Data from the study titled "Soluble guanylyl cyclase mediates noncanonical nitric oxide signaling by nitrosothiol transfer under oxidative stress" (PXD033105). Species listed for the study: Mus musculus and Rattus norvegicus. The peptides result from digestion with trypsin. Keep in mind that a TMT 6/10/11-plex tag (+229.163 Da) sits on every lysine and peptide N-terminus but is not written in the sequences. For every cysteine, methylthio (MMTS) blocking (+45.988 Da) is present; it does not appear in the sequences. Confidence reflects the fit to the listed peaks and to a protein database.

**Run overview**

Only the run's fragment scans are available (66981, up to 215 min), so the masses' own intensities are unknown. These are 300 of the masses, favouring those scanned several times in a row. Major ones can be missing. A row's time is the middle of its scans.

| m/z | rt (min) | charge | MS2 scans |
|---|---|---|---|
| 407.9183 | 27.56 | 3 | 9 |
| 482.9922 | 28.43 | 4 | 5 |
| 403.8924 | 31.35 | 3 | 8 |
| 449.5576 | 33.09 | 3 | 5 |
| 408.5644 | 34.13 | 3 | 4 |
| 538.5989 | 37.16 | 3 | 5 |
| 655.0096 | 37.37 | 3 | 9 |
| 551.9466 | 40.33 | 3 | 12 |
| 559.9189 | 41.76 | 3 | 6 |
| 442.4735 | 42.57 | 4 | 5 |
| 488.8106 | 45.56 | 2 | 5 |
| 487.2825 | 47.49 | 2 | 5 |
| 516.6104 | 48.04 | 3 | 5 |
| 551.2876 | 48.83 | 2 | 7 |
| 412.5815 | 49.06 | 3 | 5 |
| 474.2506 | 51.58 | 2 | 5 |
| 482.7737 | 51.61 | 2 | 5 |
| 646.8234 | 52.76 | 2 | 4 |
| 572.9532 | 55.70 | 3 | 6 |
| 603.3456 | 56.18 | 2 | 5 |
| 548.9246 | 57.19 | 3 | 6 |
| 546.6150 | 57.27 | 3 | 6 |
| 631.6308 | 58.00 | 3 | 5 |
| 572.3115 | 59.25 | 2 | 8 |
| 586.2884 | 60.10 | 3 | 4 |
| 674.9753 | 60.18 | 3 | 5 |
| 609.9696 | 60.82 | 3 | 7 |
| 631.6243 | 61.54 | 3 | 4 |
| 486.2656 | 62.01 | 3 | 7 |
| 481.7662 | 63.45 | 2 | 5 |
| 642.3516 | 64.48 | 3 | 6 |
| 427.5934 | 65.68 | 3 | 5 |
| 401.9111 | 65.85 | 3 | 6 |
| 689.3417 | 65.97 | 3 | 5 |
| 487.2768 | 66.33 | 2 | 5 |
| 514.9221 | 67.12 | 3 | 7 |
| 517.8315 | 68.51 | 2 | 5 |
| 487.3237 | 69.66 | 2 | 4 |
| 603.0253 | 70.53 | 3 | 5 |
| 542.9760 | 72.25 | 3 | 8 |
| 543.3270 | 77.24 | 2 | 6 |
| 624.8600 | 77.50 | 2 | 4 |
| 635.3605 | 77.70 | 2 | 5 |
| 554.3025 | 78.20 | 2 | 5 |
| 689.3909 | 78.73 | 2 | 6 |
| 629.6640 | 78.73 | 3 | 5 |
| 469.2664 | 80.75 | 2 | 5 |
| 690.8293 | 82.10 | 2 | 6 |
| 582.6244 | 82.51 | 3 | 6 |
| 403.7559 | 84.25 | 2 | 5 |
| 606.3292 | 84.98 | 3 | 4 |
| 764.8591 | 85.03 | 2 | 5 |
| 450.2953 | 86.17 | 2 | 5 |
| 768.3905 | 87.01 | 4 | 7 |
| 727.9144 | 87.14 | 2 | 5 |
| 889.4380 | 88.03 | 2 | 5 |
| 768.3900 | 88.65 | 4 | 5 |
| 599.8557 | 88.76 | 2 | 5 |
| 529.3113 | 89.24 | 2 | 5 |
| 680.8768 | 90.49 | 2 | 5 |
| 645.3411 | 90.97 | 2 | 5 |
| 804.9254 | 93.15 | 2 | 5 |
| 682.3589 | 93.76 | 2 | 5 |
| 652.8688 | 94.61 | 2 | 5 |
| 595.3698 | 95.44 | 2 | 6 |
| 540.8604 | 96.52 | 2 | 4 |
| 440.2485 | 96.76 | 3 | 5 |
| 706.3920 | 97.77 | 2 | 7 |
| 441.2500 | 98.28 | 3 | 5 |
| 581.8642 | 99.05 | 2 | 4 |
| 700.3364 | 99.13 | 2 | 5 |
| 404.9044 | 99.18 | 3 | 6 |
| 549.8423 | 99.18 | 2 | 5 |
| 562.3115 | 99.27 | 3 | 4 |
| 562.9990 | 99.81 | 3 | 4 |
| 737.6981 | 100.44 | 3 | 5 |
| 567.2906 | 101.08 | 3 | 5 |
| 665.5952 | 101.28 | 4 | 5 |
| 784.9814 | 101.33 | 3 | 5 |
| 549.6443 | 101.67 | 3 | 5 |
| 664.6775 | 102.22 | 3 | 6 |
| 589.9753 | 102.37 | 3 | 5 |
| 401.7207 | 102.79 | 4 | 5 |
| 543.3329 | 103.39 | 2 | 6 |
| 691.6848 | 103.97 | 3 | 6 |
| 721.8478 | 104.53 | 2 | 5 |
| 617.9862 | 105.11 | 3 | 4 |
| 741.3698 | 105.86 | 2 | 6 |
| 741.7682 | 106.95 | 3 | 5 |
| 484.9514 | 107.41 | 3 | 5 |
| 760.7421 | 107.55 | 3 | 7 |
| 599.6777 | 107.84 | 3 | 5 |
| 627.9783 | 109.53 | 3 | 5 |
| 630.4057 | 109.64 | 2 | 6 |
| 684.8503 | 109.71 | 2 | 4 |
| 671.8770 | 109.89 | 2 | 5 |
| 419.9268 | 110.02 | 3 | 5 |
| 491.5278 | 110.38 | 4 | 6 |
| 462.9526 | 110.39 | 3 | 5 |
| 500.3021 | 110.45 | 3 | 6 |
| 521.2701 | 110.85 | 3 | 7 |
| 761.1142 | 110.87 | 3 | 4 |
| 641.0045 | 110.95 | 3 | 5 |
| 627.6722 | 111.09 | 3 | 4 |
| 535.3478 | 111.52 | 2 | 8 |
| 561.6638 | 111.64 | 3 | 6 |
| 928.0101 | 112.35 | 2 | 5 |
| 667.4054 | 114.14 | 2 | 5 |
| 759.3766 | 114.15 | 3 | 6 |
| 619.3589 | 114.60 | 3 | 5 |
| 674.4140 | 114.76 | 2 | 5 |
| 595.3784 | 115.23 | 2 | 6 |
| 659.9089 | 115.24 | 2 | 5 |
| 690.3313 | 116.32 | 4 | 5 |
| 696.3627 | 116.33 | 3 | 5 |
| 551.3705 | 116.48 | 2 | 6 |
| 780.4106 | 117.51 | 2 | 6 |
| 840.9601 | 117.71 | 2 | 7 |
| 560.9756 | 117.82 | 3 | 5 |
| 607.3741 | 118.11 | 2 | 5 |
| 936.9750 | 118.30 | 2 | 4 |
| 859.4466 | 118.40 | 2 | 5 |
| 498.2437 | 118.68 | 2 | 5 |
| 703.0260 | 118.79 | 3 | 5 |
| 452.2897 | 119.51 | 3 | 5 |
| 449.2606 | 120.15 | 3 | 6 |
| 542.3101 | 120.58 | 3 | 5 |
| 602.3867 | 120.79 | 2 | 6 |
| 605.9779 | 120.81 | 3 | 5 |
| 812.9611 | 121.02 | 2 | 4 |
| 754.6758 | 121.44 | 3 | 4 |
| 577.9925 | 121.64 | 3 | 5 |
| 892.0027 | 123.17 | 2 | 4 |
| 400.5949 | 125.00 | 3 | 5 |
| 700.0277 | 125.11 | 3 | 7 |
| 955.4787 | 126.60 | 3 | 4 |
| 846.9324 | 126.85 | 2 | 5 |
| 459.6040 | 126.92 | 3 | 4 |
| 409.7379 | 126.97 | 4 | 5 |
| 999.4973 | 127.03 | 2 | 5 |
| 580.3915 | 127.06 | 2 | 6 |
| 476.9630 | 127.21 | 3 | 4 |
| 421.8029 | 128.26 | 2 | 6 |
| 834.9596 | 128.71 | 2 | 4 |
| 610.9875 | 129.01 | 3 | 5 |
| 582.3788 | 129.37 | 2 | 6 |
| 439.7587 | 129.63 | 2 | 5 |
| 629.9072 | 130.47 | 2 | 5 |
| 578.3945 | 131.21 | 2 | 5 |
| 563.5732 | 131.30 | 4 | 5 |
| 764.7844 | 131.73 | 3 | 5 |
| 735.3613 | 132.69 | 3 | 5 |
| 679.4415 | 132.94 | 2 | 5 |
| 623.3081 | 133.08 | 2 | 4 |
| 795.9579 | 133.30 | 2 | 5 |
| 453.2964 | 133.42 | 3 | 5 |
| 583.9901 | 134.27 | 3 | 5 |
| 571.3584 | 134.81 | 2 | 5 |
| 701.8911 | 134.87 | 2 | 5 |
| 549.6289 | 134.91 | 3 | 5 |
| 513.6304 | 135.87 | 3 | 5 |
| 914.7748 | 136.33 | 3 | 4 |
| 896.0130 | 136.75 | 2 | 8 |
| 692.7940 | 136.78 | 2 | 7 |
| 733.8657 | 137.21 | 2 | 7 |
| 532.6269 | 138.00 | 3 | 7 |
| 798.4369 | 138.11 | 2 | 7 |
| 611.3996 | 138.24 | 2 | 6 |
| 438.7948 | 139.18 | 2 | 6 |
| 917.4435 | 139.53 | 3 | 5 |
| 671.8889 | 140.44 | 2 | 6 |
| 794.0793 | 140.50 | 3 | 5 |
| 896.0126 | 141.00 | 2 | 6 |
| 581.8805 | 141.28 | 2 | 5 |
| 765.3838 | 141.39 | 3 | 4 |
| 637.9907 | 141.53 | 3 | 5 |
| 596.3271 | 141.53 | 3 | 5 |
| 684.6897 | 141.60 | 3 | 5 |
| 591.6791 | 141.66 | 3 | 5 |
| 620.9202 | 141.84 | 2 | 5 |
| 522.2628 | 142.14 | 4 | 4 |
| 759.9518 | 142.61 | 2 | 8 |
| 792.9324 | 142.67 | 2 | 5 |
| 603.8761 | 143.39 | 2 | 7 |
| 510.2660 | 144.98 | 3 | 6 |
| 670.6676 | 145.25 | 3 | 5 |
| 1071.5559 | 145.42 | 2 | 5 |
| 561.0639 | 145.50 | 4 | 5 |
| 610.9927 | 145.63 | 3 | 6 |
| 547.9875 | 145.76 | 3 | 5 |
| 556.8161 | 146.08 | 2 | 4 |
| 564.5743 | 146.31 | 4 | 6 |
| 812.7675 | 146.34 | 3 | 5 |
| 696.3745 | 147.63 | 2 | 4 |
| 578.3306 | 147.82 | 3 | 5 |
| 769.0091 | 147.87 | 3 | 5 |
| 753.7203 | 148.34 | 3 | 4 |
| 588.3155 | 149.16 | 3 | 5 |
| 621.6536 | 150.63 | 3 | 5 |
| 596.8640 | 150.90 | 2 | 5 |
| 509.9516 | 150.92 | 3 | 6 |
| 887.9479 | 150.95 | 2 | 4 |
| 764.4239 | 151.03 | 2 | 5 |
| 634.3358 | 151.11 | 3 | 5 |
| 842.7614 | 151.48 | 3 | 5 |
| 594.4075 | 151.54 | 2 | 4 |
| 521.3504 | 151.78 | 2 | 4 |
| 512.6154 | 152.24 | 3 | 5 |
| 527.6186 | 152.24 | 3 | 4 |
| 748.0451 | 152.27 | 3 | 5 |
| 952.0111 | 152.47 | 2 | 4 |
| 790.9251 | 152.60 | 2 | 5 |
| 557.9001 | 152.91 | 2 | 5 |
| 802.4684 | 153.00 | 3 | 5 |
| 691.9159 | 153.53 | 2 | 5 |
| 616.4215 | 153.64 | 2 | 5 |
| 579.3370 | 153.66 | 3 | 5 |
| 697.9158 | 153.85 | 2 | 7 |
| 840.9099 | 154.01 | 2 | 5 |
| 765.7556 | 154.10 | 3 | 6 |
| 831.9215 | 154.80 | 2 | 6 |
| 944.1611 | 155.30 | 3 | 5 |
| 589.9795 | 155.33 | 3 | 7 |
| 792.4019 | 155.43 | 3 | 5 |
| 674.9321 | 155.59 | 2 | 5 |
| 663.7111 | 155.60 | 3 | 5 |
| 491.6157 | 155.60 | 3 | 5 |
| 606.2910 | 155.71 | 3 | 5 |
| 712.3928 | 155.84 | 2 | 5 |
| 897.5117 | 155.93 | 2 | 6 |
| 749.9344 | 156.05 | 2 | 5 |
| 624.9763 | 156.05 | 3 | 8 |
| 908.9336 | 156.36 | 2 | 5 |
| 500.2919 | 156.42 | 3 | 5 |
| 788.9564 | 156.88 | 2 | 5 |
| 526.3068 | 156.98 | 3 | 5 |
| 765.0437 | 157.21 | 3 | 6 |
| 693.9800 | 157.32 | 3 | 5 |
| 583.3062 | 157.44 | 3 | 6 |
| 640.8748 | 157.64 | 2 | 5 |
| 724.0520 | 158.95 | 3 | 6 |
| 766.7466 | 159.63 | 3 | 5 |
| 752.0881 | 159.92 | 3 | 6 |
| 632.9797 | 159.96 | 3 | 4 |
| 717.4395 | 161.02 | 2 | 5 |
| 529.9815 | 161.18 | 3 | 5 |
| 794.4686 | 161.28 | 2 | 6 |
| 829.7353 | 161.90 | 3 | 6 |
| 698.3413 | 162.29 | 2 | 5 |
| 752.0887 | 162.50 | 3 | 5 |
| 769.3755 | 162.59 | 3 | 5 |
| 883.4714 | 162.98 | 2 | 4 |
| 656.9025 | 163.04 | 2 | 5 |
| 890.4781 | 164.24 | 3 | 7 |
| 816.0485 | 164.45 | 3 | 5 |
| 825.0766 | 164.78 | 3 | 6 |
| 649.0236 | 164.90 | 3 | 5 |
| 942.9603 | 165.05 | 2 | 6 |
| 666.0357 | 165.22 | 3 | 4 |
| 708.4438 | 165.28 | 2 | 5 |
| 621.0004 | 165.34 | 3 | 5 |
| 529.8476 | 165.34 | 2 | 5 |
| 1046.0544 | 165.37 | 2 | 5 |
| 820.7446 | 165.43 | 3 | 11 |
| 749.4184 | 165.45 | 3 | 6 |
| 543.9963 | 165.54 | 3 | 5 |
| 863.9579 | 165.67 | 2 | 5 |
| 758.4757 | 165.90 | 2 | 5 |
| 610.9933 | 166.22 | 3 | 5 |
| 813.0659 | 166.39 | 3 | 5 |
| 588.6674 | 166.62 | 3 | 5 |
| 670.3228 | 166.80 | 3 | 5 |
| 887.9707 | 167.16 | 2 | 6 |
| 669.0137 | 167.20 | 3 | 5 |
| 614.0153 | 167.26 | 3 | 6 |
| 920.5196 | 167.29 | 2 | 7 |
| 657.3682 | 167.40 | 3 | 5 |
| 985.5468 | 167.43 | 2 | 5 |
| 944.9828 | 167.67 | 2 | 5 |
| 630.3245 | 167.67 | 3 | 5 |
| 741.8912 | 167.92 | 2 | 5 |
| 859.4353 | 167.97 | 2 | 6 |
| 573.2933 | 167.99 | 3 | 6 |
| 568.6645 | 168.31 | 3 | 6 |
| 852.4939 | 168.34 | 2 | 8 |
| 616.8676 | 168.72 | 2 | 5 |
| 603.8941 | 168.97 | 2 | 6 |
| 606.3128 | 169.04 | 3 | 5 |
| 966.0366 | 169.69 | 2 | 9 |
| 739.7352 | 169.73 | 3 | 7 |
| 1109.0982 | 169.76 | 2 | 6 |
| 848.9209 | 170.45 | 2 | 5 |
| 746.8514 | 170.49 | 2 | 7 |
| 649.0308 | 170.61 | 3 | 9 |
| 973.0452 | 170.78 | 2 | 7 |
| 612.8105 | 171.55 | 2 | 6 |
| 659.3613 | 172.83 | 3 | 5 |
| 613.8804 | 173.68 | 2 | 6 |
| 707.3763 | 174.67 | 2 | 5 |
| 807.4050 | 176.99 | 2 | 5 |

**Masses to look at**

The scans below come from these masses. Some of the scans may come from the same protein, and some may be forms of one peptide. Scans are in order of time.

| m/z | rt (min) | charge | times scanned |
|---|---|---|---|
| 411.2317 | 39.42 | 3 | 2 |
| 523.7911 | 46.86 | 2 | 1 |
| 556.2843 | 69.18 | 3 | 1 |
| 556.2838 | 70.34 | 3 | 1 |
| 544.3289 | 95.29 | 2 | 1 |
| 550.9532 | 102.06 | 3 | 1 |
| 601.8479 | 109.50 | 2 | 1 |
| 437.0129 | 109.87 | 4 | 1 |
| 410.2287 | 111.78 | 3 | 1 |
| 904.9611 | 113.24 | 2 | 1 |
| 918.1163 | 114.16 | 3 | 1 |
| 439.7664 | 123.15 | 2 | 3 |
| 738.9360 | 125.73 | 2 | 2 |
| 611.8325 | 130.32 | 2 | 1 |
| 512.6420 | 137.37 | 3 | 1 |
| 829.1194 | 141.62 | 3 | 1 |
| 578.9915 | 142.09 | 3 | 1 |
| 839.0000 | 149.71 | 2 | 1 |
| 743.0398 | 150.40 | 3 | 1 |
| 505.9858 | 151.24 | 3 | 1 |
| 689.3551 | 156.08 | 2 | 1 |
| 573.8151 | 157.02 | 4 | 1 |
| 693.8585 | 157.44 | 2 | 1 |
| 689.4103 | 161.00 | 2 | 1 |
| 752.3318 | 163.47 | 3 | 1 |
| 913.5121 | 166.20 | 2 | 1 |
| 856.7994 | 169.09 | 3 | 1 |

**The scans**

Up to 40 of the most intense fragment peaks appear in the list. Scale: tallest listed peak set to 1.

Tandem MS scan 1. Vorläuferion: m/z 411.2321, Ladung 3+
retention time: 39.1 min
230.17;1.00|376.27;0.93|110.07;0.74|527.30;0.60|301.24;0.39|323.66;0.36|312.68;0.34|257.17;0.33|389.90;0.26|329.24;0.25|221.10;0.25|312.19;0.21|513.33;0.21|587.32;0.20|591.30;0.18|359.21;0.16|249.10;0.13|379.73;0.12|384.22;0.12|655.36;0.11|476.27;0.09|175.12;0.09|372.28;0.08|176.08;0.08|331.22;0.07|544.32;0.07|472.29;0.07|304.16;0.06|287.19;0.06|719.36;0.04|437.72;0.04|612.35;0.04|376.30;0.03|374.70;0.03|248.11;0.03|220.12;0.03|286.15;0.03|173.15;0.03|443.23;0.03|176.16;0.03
Assignments: none made
Ranked matches: unidentified

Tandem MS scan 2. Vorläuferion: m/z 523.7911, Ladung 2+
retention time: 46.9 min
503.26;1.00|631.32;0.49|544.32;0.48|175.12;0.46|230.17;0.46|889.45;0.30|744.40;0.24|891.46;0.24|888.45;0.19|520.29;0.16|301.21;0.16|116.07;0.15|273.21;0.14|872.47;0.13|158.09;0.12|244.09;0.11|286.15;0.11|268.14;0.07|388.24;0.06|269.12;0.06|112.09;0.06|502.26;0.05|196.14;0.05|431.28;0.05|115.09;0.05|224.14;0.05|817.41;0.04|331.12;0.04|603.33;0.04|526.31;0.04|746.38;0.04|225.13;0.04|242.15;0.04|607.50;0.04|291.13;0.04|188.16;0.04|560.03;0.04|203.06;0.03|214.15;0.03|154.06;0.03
Assignments:
  175.12 y1
  544.32 y4
  746.38 y6
  301.21 b1
  388.24 b2
  503.26 b3
  631.32 b4
  744.40 b5
  872.47 b6
  158.09 y1-NH3
  286.15 y2-NH3
  526.31 y4-H2O
  273.21 a1
  603.33 a4
  203.06 internal-SD
  214.15 internal-QL-CO
  242.15 internal-QL
  244.09 internal-DQ
  331.12 internal-SDQ
  112.09 imm. R-NH3
  230.17 tag ion
Ranked matches:
#1 ASDQLQR: 98%

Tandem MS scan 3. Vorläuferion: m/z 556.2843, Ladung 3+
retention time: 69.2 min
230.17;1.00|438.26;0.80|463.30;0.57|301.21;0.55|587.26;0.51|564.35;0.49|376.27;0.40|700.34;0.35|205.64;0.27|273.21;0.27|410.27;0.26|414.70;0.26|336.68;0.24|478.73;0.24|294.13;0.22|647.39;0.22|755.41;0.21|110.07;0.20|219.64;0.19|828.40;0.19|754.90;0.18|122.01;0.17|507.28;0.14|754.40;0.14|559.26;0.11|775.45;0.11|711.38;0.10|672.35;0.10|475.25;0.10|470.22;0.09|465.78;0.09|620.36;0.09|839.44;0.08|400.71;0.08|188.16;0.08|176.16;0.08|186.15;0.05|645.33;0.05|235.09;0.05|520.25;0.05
Assignments:
  376.27 y1
  463.30 y2
  564.35 y3
  711.38 y4
  839.44 y5
  301.21 b1
  438.26 b2
  219.64 b2 2+
  587.26 b3
  294.13 b3 2+
  700.34 b4
  828.40 b5
  414.70 b5 2+
  478.73 b6 2+
  647.39 y4-CH4SO
  775.45 y5-CH4SO
  475.25 y6-H2O 2+
  470.22 b6-NH3 2+
  273.21 a1
  410.27 a2
  559.26 a3
  672.35 a4
  110.07 imm. H
  230.17 tag ion
Ranked matches:
#1 AHCIQQM[Oxidation]TSK: 99%

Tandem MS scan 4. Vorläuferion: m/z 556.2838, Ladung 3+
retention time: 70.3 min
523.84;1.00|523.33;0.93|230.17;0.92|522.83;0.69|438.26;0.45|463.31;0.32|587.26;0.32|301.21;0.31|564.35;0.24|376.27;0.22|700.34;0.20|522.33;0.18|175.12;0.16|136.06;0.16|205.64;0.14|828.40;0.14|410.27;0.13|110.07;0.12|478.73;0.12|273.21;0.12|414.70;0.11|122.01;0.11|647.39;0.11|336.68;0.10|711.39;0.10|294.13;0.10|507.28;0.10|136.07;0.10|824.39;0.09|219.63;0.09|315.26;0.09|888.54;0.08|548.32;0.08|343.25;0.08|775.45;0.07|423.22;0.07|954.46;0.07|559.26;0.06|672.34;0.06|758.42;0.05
The same precursor as scan 3. Recurring here: that scan's b4, b5, b5 2+, b6 2+, y1, y2, y3 and y4.
Assignments:
  376.27 y1
  463.31 y2
  564.35 y3
  711.39 y4
  301.21 b1
  438.26 b2
  219.63 b2 2+
  587.26 b3
  294.13 b3 2+
  700.34 b4
  828.40 b5
  414.70 b5 2+
  478.73 b6 2+
  647.39 y4-CH4SO
  775.45 y5-CH4SO
  273.21 a1
  410.27 a2
  559.26 a3
  672.34 a4
  110.07 imm. H
  230.17 tag ion
Ranked matches:
#1 AHCIQQM[Oxidation]TSK: 99%

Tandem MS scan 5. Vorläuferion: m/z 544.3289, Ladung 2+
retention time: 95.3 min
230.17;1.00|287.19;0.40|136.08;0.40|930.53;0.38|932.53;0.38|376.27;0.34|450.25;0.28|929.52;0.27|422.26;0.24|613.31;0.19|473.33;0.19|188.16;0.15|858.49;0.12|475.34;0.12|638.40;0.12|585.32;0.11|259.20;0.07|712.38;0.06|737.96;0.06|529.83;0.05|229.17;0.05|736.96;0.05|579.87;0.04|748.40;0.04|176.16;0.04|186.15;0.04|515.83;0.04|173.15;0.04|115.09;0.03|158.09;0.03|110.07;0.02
Assignments: none made
Ranked matches: unknown

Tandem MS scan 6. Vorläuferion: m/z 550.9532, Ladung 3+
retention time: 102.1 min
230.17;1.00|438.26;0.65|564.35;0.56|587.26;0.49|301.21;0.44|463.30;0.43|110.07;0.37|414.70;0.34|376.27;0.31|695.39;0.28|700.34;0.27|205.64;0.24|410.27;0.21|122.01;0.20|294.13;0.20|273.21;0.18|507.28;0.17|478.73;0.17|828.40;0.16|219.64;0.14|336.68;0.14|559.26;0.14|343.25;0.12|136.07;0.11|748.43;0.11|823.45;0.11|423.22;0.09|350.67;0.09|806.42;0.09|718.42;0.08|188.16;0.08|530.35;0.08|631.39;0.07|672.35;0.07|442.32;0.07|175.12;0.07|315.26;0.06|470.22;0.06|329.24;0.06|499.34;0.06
Relative to scan 4, the neutral mass is about 15.99 Da lighter. Recurring here: that scan's b3 2+, b4, b5, b5 2+, b6 2+, y1, y2 and y3. Moved by the same mass: that scan's y4 to 695.39.
Assignments:
  376.27 y1
  463.30 y2
  564.35 y3
  695.39 y4
  823.45 y5
  301.21 b1
  438.26 b2
  219.64 b2 2+
  587.26 b3
  294.13 b3 2+
  700.34 b4
  350.67 b4 2+
  828.40 b5
  414.70 b5 2+
  478.73 b6 2+
  806.42 y5-NH3
  470.22 b6-NH3 2+
  273.21 a1
  410.27 a2
  559.26 a3
  672.35 a4
  110.07 imm. H
  230.17 tag ion
Ranked matches:
#1 AHCIQQMTSK: 99%

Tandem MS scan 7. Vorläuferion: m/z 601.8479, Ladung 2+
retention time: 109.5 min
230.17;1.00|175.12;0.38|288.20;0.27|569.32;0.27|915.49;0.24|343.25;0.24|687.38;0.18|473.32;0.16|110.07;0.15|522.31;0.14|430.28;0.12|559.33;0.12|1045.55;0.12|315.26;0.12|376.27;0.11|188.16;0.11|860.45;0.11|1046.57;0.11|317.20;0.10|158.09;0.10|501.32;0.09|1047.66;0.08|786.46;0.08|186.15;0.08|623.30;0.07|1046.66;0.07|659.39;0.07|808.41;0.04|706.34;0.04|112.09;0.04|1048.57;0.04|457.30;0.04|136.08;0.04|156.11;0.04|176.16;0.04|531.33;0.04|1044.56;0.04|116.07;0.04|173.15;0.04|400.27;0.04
Assignments:
  175.12 y1
  288.20 y2
  860.45 y7
  343.25 b1
  430.28 b2
  559.33 b3
  687.38 b4
  786.46 b5
  915.49 b6
  158.09 y1-NH3
  315.26 a1
  531.33 a3
  659.39 a4
  112.09 imm. R-NH3
  230.17 tag ion
Ranked matches:
#1 LSEQVELR: 99%

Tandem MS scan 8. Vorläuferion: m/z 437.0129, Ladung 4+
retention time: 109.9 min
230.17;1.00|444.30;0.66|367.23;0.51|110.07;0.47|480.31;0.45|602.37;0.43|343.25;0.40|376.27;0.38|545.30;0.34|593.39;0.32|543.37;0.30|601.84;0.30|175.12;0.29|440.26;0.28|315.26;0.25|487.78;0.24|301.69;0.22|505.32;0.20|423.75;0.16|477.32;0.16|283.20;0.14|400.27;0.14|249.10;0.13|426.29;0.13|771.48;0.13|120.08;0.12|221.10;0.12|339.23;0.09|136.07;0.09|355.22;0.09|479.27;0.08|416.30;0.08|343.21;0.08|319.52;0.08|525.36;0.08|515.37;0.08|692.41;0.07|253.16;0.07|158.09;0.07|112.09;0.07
Assignments:
  175.12 y1
  343.21 y3
  440.26 y4
  355.22 y6 2+
  423.75 y7 2+
  487.78 y8 2+
  545.30 y9 2+
  601.84 y10 2+
  343.25 b1
  444.30 b2
  543.37 b3
  771.48 b5
  158.09 y1-NH3
  692.41 y6-NH3
  479.27 y8-NH3 2+
  426.29 b2-H2O
  525.36 b3-H2O
  315.26 a1
  416.30 a2
  515.37 a3
  110.07 imm. H
  112.09 imm. R-NH3
  230.17 tag ion
Ranked matches:
#1 ITVLDQHLRPPAR: 99%

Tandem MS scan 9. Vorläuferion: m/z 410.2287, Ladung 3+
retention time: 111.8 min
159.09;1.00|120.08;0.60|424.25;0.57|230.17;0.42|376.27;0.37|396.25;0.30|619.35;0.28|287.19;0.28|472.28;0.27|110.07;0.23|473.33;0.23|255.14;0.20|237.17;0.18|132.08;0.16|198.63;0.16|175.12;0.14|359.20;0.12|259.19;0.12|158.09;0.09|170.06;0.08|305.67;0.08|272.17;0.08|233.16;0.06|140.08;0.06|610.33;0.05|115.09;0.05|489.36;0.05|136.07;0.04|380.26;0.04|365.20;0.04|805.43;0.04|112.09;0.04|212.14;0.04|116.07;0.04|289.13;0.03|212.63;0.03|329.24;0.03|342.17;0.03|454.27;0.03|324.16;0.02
Assignments:
  175.12 y1
  272.17 y2
  359.20 y3
  472.28 y4
  619.35 y5
  805.43 y6
  287.19 b1
  424.25 b2
  212.63 b2 2+
  610.33 b3
  305.67 b3 2+
  158.09 y1-NH3
  255.14 y2-NH3
  342.17 y3-NH3
  454.27 y4-H2O
  259.19 a1
  396.25 a2
  110.07 imm. H
  112.09 imm. R-NH3
  120.08 imm. F
  159.09 imm. W
  230.17 tag ion
Ranked matches:
#1 GHWFLSPR: 99%

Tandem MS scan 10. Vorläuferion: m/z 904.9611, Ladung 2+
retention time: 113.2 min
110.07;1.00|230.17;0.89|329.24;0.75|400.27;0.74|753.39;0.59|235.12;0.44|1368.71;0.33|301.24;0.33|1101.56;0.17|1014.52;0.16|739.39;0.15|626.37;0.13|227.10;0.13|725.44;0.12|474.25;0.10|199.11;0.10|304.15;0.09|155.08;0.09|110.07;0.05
Assignments:
  304.15 y3
  329.24 b1
  400.27 b2
  626.37 b4
  725.44 b5
  1014.52 b8
  1101.56 b9
  1368.71 b12
  753.39 b13 2+
  301.24 a1
  155.08 internal-PG
  199.11 internal-PT
  227.10 internal-PE
  235.12 internal-HP
  110.07 imm. H
  230.17 tag ion
Ranked matches:
#1 VAPEVSSDSPGLHPTS: 99%

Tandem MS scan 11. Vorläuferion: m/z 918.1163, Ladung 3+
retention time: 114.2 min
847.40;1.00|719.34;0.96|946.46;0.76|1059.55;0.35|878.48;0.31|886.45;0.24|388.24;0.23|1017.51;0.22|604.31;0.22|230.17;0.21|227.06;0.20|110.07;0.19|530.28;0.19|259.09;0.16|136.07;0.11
Assignments:
  878.48 y8
  1017.51 y19 2+
  388.24 b2
  604.31 b4
  719.34 b5
  847.40 b6
  946.46 b7
  1059.55 b8
  259.09 internal-EE
  110.07 imm. H
  230.17 tag ion
Ranked matches:
#1 SASEDQVLLQDGSGEEPTHTVAPR: 90%

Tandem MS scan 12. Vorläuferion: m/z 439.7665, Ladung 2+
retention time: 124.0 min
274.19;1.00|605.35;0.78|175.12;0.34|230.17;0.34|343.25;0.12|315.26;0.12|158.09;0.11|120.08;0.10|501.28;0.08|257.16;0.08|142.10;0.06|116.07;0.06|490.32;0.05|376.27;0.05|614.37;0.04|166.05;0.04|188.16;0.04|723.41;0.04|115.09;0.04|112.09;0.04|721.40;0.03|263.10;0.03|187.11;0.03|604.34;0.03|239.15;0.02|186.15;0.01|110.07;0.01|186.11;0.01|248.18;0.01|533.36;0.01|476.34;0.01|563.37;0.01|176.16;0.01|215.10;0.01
Assignments: none made
Ranked matches: unassigned

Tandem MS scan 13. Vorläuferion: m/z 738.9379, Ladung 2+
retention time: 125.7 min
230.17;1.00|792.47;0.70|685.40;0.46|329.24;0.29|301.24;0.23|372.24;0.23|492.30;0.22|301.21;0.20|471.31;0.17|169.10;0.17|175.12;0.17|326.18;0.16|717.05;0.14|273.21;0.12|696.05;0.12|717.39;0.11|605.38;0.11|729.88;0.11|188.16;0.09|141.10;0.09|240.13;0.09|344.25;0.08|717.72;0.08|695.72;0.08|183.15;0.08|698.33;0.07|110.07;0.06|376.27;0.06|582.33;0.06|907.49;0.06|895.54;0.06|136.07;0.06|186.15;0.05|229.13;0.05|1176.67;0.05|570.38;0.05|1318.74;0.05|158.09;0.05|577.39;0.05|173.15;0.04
Assignments:
  175.12 y1
  582.33 y6
  792.47 y8
  907.49 y9
  1176.67 y12
  301.21 b1
  372.24 b2
  471.31 b3
  570.38 b4
  685.40 b5
  895.54 b7
  158.09 y1-NH3
  229.13 y2-NH3
  326.18 y3-NH3
  273.21 a1
  344.25 a2
  141.10 internal-PA-CO
  169.10 internal-PA
  240.13 internal-PAA
  230.17 tag ion
Ranked matches:
#1 AAVVDPIPAAPAR: 99%

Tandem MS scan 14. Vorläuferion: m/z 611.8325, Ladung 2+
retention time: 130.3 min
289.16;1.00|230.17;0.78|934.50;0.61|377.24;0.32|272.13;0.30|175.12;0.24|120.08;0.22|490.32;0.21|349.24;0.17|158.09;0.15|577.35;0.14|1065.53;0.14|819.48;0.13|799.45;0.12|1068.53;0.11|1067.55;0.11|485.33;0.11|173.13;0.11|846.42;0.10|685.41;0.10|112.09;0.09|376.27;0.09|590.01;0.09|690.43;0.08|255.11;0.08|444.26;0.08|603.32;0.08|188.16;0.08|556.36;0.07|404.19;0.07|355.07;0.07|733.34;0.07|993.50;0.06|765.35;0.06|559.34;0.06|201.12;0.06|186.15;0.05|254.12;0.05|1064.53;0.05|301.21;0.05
Assignments:
  175.12 y1
  289.16 y2
  404.19 y3
  733.34 y6
  846.42 y7
  377.24 b1
  490.32 b2
  577.35 b3
  690.43 b4
  819.48 b5
  934.50 b6
  158.09 y1-NH3
  272.13 y2-NH3
  559.34 b3-H2O
  349.24 a1
  603.32 precursor-NH3 2+
  173.13 internal-IS-CO
  201.12 internal-IS
  112.09 imm. R-NH3
  120.08 imm. F
  230.17 tag ion
Ranked matches:
#1 FISIEDNR: 99%

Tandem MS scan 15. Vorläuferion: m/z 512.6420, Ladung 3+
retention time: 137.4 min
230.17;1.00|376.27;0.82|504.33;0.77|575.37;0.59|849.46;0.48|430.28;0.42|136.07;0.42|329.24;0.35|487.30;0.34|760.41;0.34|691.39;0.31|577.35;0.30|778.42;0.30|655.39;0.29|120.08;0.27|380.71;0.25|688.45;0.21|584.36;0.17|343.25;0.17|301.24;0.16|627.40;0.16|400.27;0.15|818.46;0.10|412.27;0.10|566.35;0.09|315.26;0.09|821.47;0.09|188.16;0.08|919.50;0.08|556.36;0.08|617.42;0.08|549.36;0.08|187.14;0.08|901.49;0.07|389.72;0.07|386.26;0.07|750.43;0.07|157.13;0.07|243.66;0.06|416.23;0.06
Assignments:
  376.27 y1
  504.33 y2
  617.42 y3
  343.25 b1
  400.27 b2
  584.36 b4
  655.39 b5
  818.46 b6
  919.50 b7
  487.30 y2-NH3
  566.35 b4-H2O
  901.49 b7-H2O
  315.26 a1
  556.36 a4
  627.40 a5
  136.07 imm. Y
  230.17 tag ion
Ranked matches:
#1 LGPSAYTLQK: 99%

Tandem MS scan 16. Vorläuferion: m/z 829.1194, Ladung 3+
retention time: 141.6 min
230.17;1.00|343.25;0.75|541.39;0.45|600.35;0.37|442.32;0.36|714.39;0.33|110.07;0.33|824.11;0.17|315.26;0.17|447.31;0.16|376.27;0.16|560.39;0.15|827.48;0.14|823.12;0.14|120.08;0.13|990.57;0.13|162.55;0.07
Assignments:
  376.27 y1
  447.31 y2
  560.39 y3
  990.57 y7
  343.25 b1
  600.35 b3
  714.39 b4
  827.48 b5
  315.26 a1
  823.12 precursor-H2O 3+
  110.07 imm. H
  120.08 imm. F
  230.17 tag ion
Ranked matches:
#1 LQENLQQFQHSTNQLAK: 99%

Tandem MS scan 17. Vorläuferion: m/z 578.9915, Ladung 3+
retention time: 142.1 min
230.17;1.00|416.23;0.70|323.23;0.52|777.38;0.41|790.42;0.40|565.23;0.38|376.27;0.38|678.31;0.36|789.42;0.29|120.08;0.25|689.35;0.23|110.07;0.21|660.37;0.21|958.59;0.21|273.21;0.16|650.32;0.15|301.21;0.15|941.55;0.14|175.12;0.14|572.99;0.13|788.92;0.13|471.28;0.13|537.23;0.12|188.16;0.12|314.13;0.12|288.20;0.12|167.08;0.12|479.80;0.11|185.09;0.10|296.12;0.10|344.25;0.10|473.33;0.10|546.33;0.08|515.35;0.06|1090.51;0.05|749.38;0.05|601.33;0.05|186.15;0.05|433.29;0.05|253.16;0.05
Assignments:
  376.27 y1
  323.23 y3 2+
  958.59 y6
  479.80 y6 2+
  660.37 y9 2+
  301.21 b1
  416.23 b2
  565.23 b3
  678.31 b4
  777.38 b5
  1090.51 b8
  515.35 y2-NH3
  941.55 y6-NH3
  471.28 y6-NH3 2+
  273.21 a1
  537.23 a3
  650.32 a4
  749.38 a5
  572.99 precursor-H2O 3+
  167.08 internal-PS-H2O
  185.09 internal-PS
  296.12 internal-PSE-H2O
  314.13 internal-PSE
  230.17 tag ion
Ranked matches:
#1 ADCLVPSEIRK: 99%

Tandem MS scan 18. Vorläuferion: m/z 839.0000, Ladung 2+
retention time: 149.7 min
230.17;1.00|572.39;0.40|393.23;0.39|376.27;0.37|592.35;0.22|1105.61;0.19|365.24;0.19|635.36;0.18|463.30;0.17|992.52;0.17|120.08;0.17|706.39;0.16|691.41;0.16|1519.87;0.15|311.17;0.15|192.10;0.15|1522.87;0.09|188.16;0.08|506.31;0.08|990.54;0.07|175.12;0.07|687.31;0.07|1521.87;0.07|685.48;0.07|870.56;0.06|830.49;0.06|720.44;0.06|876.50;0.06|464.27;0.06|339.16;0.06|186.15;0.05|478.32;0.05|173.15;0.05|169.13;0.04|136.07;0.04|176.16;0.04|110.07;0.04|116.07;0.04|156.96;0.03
Assignments:
  376.27 y1
  572.39 y3
  685.48 y4
  870.56 y6
  393.23 b1
  506.31 b2
  635.36 b3
  706.39 b4
  992.52 b7
  1105.61 b8
  365.24 a1
  478.32 a2
  830.49 precursor-NH3 2+
  136.07 imm. Y
  230.17 tag ion
Ranked matches:
#1 YLEATGQLPVK: 99%

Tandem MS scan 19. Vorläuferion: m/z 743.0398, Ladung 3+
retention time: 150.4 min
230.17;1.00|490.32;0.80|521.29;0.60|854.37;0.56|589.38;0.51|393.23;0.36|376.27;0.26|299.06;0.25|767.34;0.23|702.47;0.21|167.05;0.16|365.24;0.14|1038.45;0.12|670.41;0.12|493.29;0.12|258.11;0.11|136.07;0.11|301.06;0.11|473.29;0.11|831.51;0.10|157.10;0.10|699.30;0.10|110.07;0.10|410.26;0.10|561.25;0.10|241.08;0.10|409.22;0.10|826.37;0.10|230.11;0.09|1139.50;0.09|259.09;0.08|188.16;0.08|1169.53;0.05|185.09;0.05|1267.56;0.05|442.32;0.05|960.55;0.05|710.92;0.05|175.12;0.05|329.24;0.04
Assignments:
  376.27 y1
  490.32 y2
  589.38 y3
  702.47 y4
  831.51 y5
  960.55 y6
  393.23 b1
  521.29 b2
  767.34 b4
  854.37 b5
  1038.45 b7
  1139.50 b8
  1267.56 b9
  473.29 y2-NH3
  365.24 a1
  493.29 a2
  826.37 a5
  157.10 internal-SP-CO
  185.09 internal-SP
  230.11 internal-TQ
  241.08 internal-EE-H2O
  258.11 internal-QE
  259.09 internal-EE
  136.07 imm. Y
  230.17 tag ion
Ranked matches:
#1 YQPCSPSTQEELVNK: 99%

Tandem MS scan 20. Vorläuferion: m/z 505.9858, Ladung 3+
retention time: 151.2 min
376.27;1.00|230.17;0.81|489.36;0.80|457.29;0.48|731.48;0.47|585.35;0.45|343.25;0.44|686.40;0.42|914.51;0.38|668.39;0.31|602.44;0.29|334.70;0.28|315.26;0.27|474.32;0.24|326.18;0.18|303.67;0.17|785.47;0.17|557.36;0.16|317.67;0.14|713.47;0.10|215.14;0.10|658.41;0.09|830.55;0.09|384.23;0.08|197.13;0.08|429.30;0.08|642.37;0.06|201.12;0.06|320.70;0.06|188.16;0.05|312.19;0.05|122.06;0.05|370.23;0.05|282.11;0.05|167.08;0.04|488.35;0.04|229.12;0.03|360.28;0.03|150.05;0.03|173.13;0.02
Assignments:
  376.27 y1
  489.36 y2
  602.44 y3
  731.48 y4
  830.55 y5
  343.25 b1
  457.29 b2
  585.35 b3
  686.40 b4
  785.47 b5
  914.51 b6
  713.47 y4-H2O
  668.39 b4-H2O
  315.26 a1
  429.30 a2
  557.36 a3
  658.41 a4
  173.13 internal-TV-CO
  201.12 internal-TV
  229.12 internal-VE
  230.17 tag ion
Ranked matches:
#1 INQTVEILK: 99%

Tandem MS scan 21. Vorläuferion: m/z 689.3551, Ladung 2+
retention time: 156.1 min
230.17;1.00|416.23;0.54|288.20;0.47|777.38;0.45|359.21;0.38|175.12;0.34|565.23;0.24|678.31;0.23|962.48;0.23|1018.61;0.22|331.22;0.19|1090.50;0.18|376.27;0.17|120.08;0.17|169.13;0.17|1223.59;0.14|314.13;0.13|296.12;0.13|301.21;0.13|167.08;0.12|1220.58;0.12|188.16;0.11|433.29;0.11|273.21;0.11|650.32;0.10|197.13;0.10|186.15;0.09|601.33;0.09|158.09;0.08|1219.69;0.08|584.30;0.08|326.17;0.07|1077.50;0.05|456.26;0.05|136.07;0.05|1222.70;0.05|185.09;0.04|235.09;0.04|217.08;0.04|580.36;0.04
Compared with scan 17, this peptide measures about 357.26 Da lighter. Shared peaks include that scan's b1, b2, b3, b4, b5 and b8. Moved by the same mass: that scan's y6 to 601.33 (y5 here).
Assignments:
  175.12 y1
  288.20 y2
  601.33 y5
  962.48 y8
  1077.50 y9
  301.21 b1
  416.23 b2
  565.23 b3
  678.31 b4
  777.38 b5
  1090.50 b8
  158.09 y1-NH3
  584.30 y5-NH3
  273.21 a1
  650.32 a4
  167.08 internal-PS-H2O
  169.13 internal-VP-CO
  185.09 internal-PS
  197.13 internal-VP
  217.08 internal-SE
  296.12 internal-PSE-H2O
  314.13 internal-PSE
  230.17 tag ion
Ranked matches:
#1 ADCLVPSEIR: 99%

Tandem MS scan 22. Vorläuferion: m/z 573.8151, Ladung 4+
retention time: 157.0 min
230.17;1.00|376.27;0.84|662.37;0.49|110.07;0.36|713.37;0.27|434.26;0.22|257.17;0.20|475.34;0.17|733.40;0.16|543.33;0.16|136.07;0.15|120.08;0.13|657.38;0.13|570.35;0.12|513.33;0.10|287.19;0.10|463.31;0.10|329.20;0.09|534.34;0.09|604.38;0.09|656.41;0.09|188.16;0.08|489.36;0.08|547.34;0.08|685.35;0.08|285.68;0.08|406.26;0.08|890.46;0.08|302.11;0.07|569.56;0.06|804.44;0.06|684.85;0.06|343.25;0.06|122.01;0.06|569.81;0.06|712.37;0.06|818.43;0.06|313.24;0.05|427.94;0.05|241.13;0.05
Assignments:
  376.27 y1
  513.33 y2
  257.17 y2 2+
  570.35 y3
  285.68 y3 2+
  657.38 y4
  329.20 y4 2+
  427.94 y8 3+
  287.19 b1
  434.26 b2
  547.34 b3
  662.37 b4
  733.40 b5
  684.85 b8 2+
  713.37 b9 2+
  818.43 b11 2+
  890.46 b13 2+
  406.26 a2
  110.07 imm. H
  120.08 imm. F
  230.17 tag ion
  685.35 b8 2+ 13C
Ranked matches:
#1 GFLDACEKGPLSGHK: 99%

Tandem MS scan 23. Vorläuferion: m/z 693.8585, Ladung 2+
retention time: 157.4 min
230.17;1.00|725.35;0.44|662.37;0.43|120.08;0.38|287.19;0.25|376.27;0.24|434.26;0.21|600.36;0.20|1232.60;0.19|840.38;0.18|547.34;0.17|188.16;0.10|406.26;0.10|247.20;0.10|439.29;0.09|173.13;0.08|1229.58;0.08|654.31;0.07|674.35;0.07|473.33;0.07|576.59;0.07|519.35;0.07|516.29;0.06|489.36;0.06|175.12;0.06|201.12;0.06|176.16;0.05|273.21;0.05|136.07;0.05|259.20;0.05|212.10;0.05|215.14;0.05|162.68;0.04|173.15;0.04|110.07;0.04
Against scan 22, the neutral mass is about 905.53 Da lighter. The peaks in common include that scan's b1, b2, b3, b4 and y1.
Assignments:
  376.27 y1
  654.31 y3
  725.35 y4
  840.38 y5
  287.19 b1
  434.26 b2
  547.34 b3
  662.37 b4
  259.20 a1
  406.26 a2
  519.35 a3
  120.08 imm. F
  230.17 tag ion
Ranked matches:
#1 GFLDACEK: 99%

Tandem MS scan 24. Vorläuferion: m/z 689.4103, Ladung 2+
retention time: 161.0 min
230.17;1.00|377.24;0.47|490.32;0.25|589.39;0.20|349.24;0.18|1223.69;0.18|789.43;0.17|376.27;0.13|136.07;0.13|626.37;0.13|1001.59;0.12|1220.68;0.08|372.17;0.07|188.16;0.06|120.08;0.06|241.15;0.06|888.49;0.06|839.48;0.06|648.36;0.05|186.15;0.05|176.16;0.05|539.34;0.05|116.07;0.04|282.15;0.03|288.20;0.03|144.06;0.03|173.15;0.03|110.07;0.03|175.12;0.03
Assignments:
  376.27 y1
  539.34 y2
  626.37 y3
  789.43 y4
  888.49 y5
  1001.59 y6
  377.24 b1
  490.32 b2
  589.39 b3
  839.48 b5
  349.24 a1
  120.08 imm. F
  136.07 imm. Y
  230.17 tag ion
Ranked matches:
#1 FIVYSYK: 99%

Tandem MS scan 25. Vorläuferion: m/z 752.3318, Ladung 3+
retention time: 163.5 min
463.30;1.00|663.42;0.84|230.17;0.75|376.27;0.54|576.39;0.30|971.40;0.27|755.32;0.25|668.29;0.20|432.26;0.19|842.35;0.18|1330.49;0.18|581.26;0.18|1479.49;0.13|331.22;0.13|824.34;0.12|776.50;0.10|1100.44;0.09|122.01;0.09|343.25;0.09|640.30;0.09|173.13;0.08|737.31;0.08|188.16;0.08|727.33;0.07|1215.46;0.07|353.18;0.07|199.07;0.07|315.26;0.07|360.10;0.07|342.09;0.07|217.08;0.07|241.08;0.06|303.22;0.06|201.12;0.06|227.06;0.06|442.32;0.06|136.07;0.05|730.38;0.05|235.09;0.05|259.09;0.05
Assignments:
  376.27 y1
  463.30 y2
  576.39 y3
  663.42 y4
  776.50 y5
  331.22 b1
  432.26 b2
  581.26 b3
  668.29 b4
  755.32 b5
  842.35 b6
  971.40 b7
  1100.44 b8
  1215.46 b9
  1330.49 b10
  1479.49 b11
  737.31 b5-H2O
  824.34 b6-H2O
  303.22 a1
  640.30 a4
  727.33 a5
  173.13 internal-IS-CO
  199.07 internal-SE-H2O
  201.12 internal-IS
  217.08 internal-SE
  241.08 internal-EE-H2O
  259.09 internal-EE
  342.09 internal-EDD-H2O
  360.10 internal-EDD
  230.17 tag ion
Ranked matches:
#1 TTCSSSEEDDCISLSK: 99%

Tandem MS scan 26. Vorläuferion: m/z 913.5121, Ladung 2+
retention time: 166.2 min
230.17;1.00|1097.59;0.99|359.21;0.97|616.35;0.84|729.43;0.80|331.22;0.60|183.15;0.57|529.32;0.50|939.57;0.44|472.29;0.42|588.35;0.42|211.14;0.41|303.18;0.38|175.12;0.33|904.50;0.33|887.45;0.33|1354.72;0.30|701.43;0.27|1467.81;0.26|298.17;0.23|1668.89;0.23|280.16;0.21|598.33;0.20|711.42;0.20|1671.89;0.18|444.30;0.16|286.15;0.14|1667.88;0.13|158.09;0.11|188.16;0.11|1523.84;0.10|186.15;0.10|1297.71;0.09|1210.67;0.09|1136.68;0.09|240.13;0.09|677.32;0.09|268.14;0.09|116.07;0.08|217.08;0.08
Assignments:
  175.12 y1
  303.18 y2
  677.32 y6
  887.45 y8
  1097.59 y10
  1210.67 y11
  1297.71 y12
  1354.72 y13
  1467.81 y14
  359.21 b1
  472.29 b2
  529.32 b3
  616.35 b4
  729.43 b5
  939.57 b7
  1523.84 b13
  158.09 y1-NH3
  286.15 y2-NH3
  598.33 b4-H2O
  711.42 b5-H2O
  331.22 a1
  444.30 a2
  588.35 a4
  701.43 a5
  904.50 precursor-H2O 2+
  183.15 internal-LP-CO
  211.14 internal-LP
  217.08 internal-SE
  280.16 internal-SLP-H2O
  298.17 internal-SLP
  230.17 tag ion
Ranked matches:
#1 ELGSLPLPLSASEQR: 99%

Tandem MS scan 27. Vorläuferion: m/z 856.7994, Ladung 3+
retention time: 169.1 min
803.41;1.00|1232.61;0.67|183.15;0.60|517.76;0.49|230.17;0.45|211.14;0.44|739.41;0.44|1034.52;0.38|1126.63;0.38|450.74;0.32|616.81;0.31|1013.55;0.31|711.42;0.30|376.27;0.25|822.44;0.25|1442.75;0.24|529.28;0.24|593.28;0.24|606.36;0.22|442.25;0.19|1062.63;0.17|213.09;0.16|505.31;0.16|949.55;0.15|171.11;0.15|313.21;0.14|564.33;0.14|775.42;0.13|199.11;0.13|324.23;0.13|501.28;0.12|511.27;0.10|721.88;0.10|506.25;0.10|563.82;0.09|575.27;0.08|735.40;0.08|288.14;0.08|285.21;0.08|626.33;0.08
Assignments:
  376.27 y1
  505.31 y2
  606.36 y3
  735.40 y4
  822.44 y5
  1034.52 y7
  517.76 y7 2+
  1232.61 y9
  616.81 y9 2+
  1442.75 y11
  721.88 y11 2+
  506.25 b2
  593.28 b3
  803.41 b5
  1013.55 b7
  1126.63 b8
  442.25 b2-CH4SO
  529.28 b3-CH4SO
  575.27 b3-H2O
  626.33 b4-CH4SO
  739.41 b5-CH4SO
  949.55 b7-CH4SO
  1062.63 b8-CH4SO
  775.42 a5
  171.11 internal-PT-CO
  183.15 internal-PI-CO
  199.11 internal-PT
  211.14 internal-PI
  213.09 internal-PD
  324.23 internal-IPI
  230.17 tag ion
Ranked matches:
#1 M[Oxidation]ESPIPILPLPTPDSETEK: 99%

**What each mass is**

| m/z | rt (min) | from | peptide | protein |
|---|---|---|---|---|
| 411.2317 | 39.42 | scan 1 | unlabelled | - |
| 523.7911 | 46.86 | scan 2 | ASDQLQR | Stx12 |
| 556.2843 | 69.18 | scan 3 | AHCIQQM[Oxidation]TSK | Septin5 |
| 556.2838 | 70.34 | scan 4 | AHCIQQM[Oxidation]TSK | Septin5 |
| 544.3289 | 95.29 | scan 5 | unlabelled | - |
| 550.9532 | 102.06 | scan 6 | AHCIQQMTSK | Septin5 |
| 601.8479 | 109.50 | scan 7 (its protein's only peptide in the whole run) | LSEQVELR | Pnpla2 (rests on one peptide) |
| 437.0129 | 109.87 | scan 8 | ITVLDQHLRPPAR | Atat1 |
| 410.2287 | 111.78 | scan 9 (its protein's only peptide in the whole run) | GHWFLSPR | Phyhip (or a close relative) (rests on one peptide) |
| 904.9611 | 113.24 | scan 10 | VAPEVSSDSPGLHPTS | Trmu |
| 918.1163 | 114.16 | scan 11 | SASEDQVLLQDGSGEEPTHTVAPR | Atat1 |
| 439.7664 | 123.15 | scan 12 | unlabelled | - |
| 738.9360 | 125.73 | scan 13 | AAVVDPIPAAPAR | Atat1 |
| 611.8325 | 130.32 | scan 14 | FISIEDNR | Trmu |
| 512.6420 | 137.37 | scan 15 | LGPSAYTLQK | Trmu |
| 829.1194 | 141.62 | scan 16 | LQENLQQFQHSTNQLAK | Stx12 |
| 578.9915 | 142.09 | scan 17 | ADCLVPSEIRK | Septin5 |
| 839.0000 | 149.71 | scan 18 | YLEATGQLPVK | Gfm1 |
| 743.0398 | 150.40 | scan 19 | YQPCSPSTQEELVNK | Gfm1 |
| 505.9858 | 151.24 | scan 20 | INQTVEILK | Septin5 |
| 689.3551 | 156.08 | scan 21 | ADCLVPSEIR | Septin5 |
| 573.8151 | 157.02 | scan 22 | GFLDACEKGPLSGHK | Gfm1 |
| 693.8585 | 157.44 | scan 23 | GFLDACEK | Gfm1 |
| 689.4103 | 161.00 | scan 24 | FIVYSYK | Gmfb |
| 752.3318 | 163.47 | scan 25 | TTCSSSEEDDCISLSK | Mtfr1l |
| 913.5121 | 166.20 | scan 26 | ELGSLPLPLSASEQR | Stx12 |
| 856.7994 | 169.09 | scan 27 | M[Oxidation]ESPIPILPLPTPDSETEK | Septin5 |

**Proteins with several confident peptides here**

- Scans 2, 16 and 26: 3 peptides of Syntaxin-12 (Stx12, G3V7P1, Rattus norvegicus). These scans cover residues 59-75, 83-97 and 233-239 of its 274 residues.
- Scans 3, 4, 6, 17, 20, 21 and 27: 5 peptides of Septin-5 (Septin5, Q9JJM9, Rattus norvegicus). These scans cover residues 82-90, 191-201, 309-318 and 325-343 of its 369 residues.
- Scans 8, 11 and 13: 3 peptides of Alpha-tubulin N-acetyltransferase 1 (Atat1, Q6MG11, Rattus norvegicus). These scans cover residues 15-27, 209-221 and 365-388 of its 421 residues.
- Scans 10, 14 and 15: 3 peptides of Mitochondrial tRNA-specific 2-thiouridylase 1 (Trmu, B1WC37, Rattus norvegicus). These scans cover residues 268-275, 410-419 and 426-441 of its 441 residues.
- Scans 18, 19, 22 and 23: 4 peptides of Elongation factor G, mitochondrial (Gfm1, Q07803, Rattus norvegicus). These scans cover residues 589-603 and 720-745 of its 751 residues.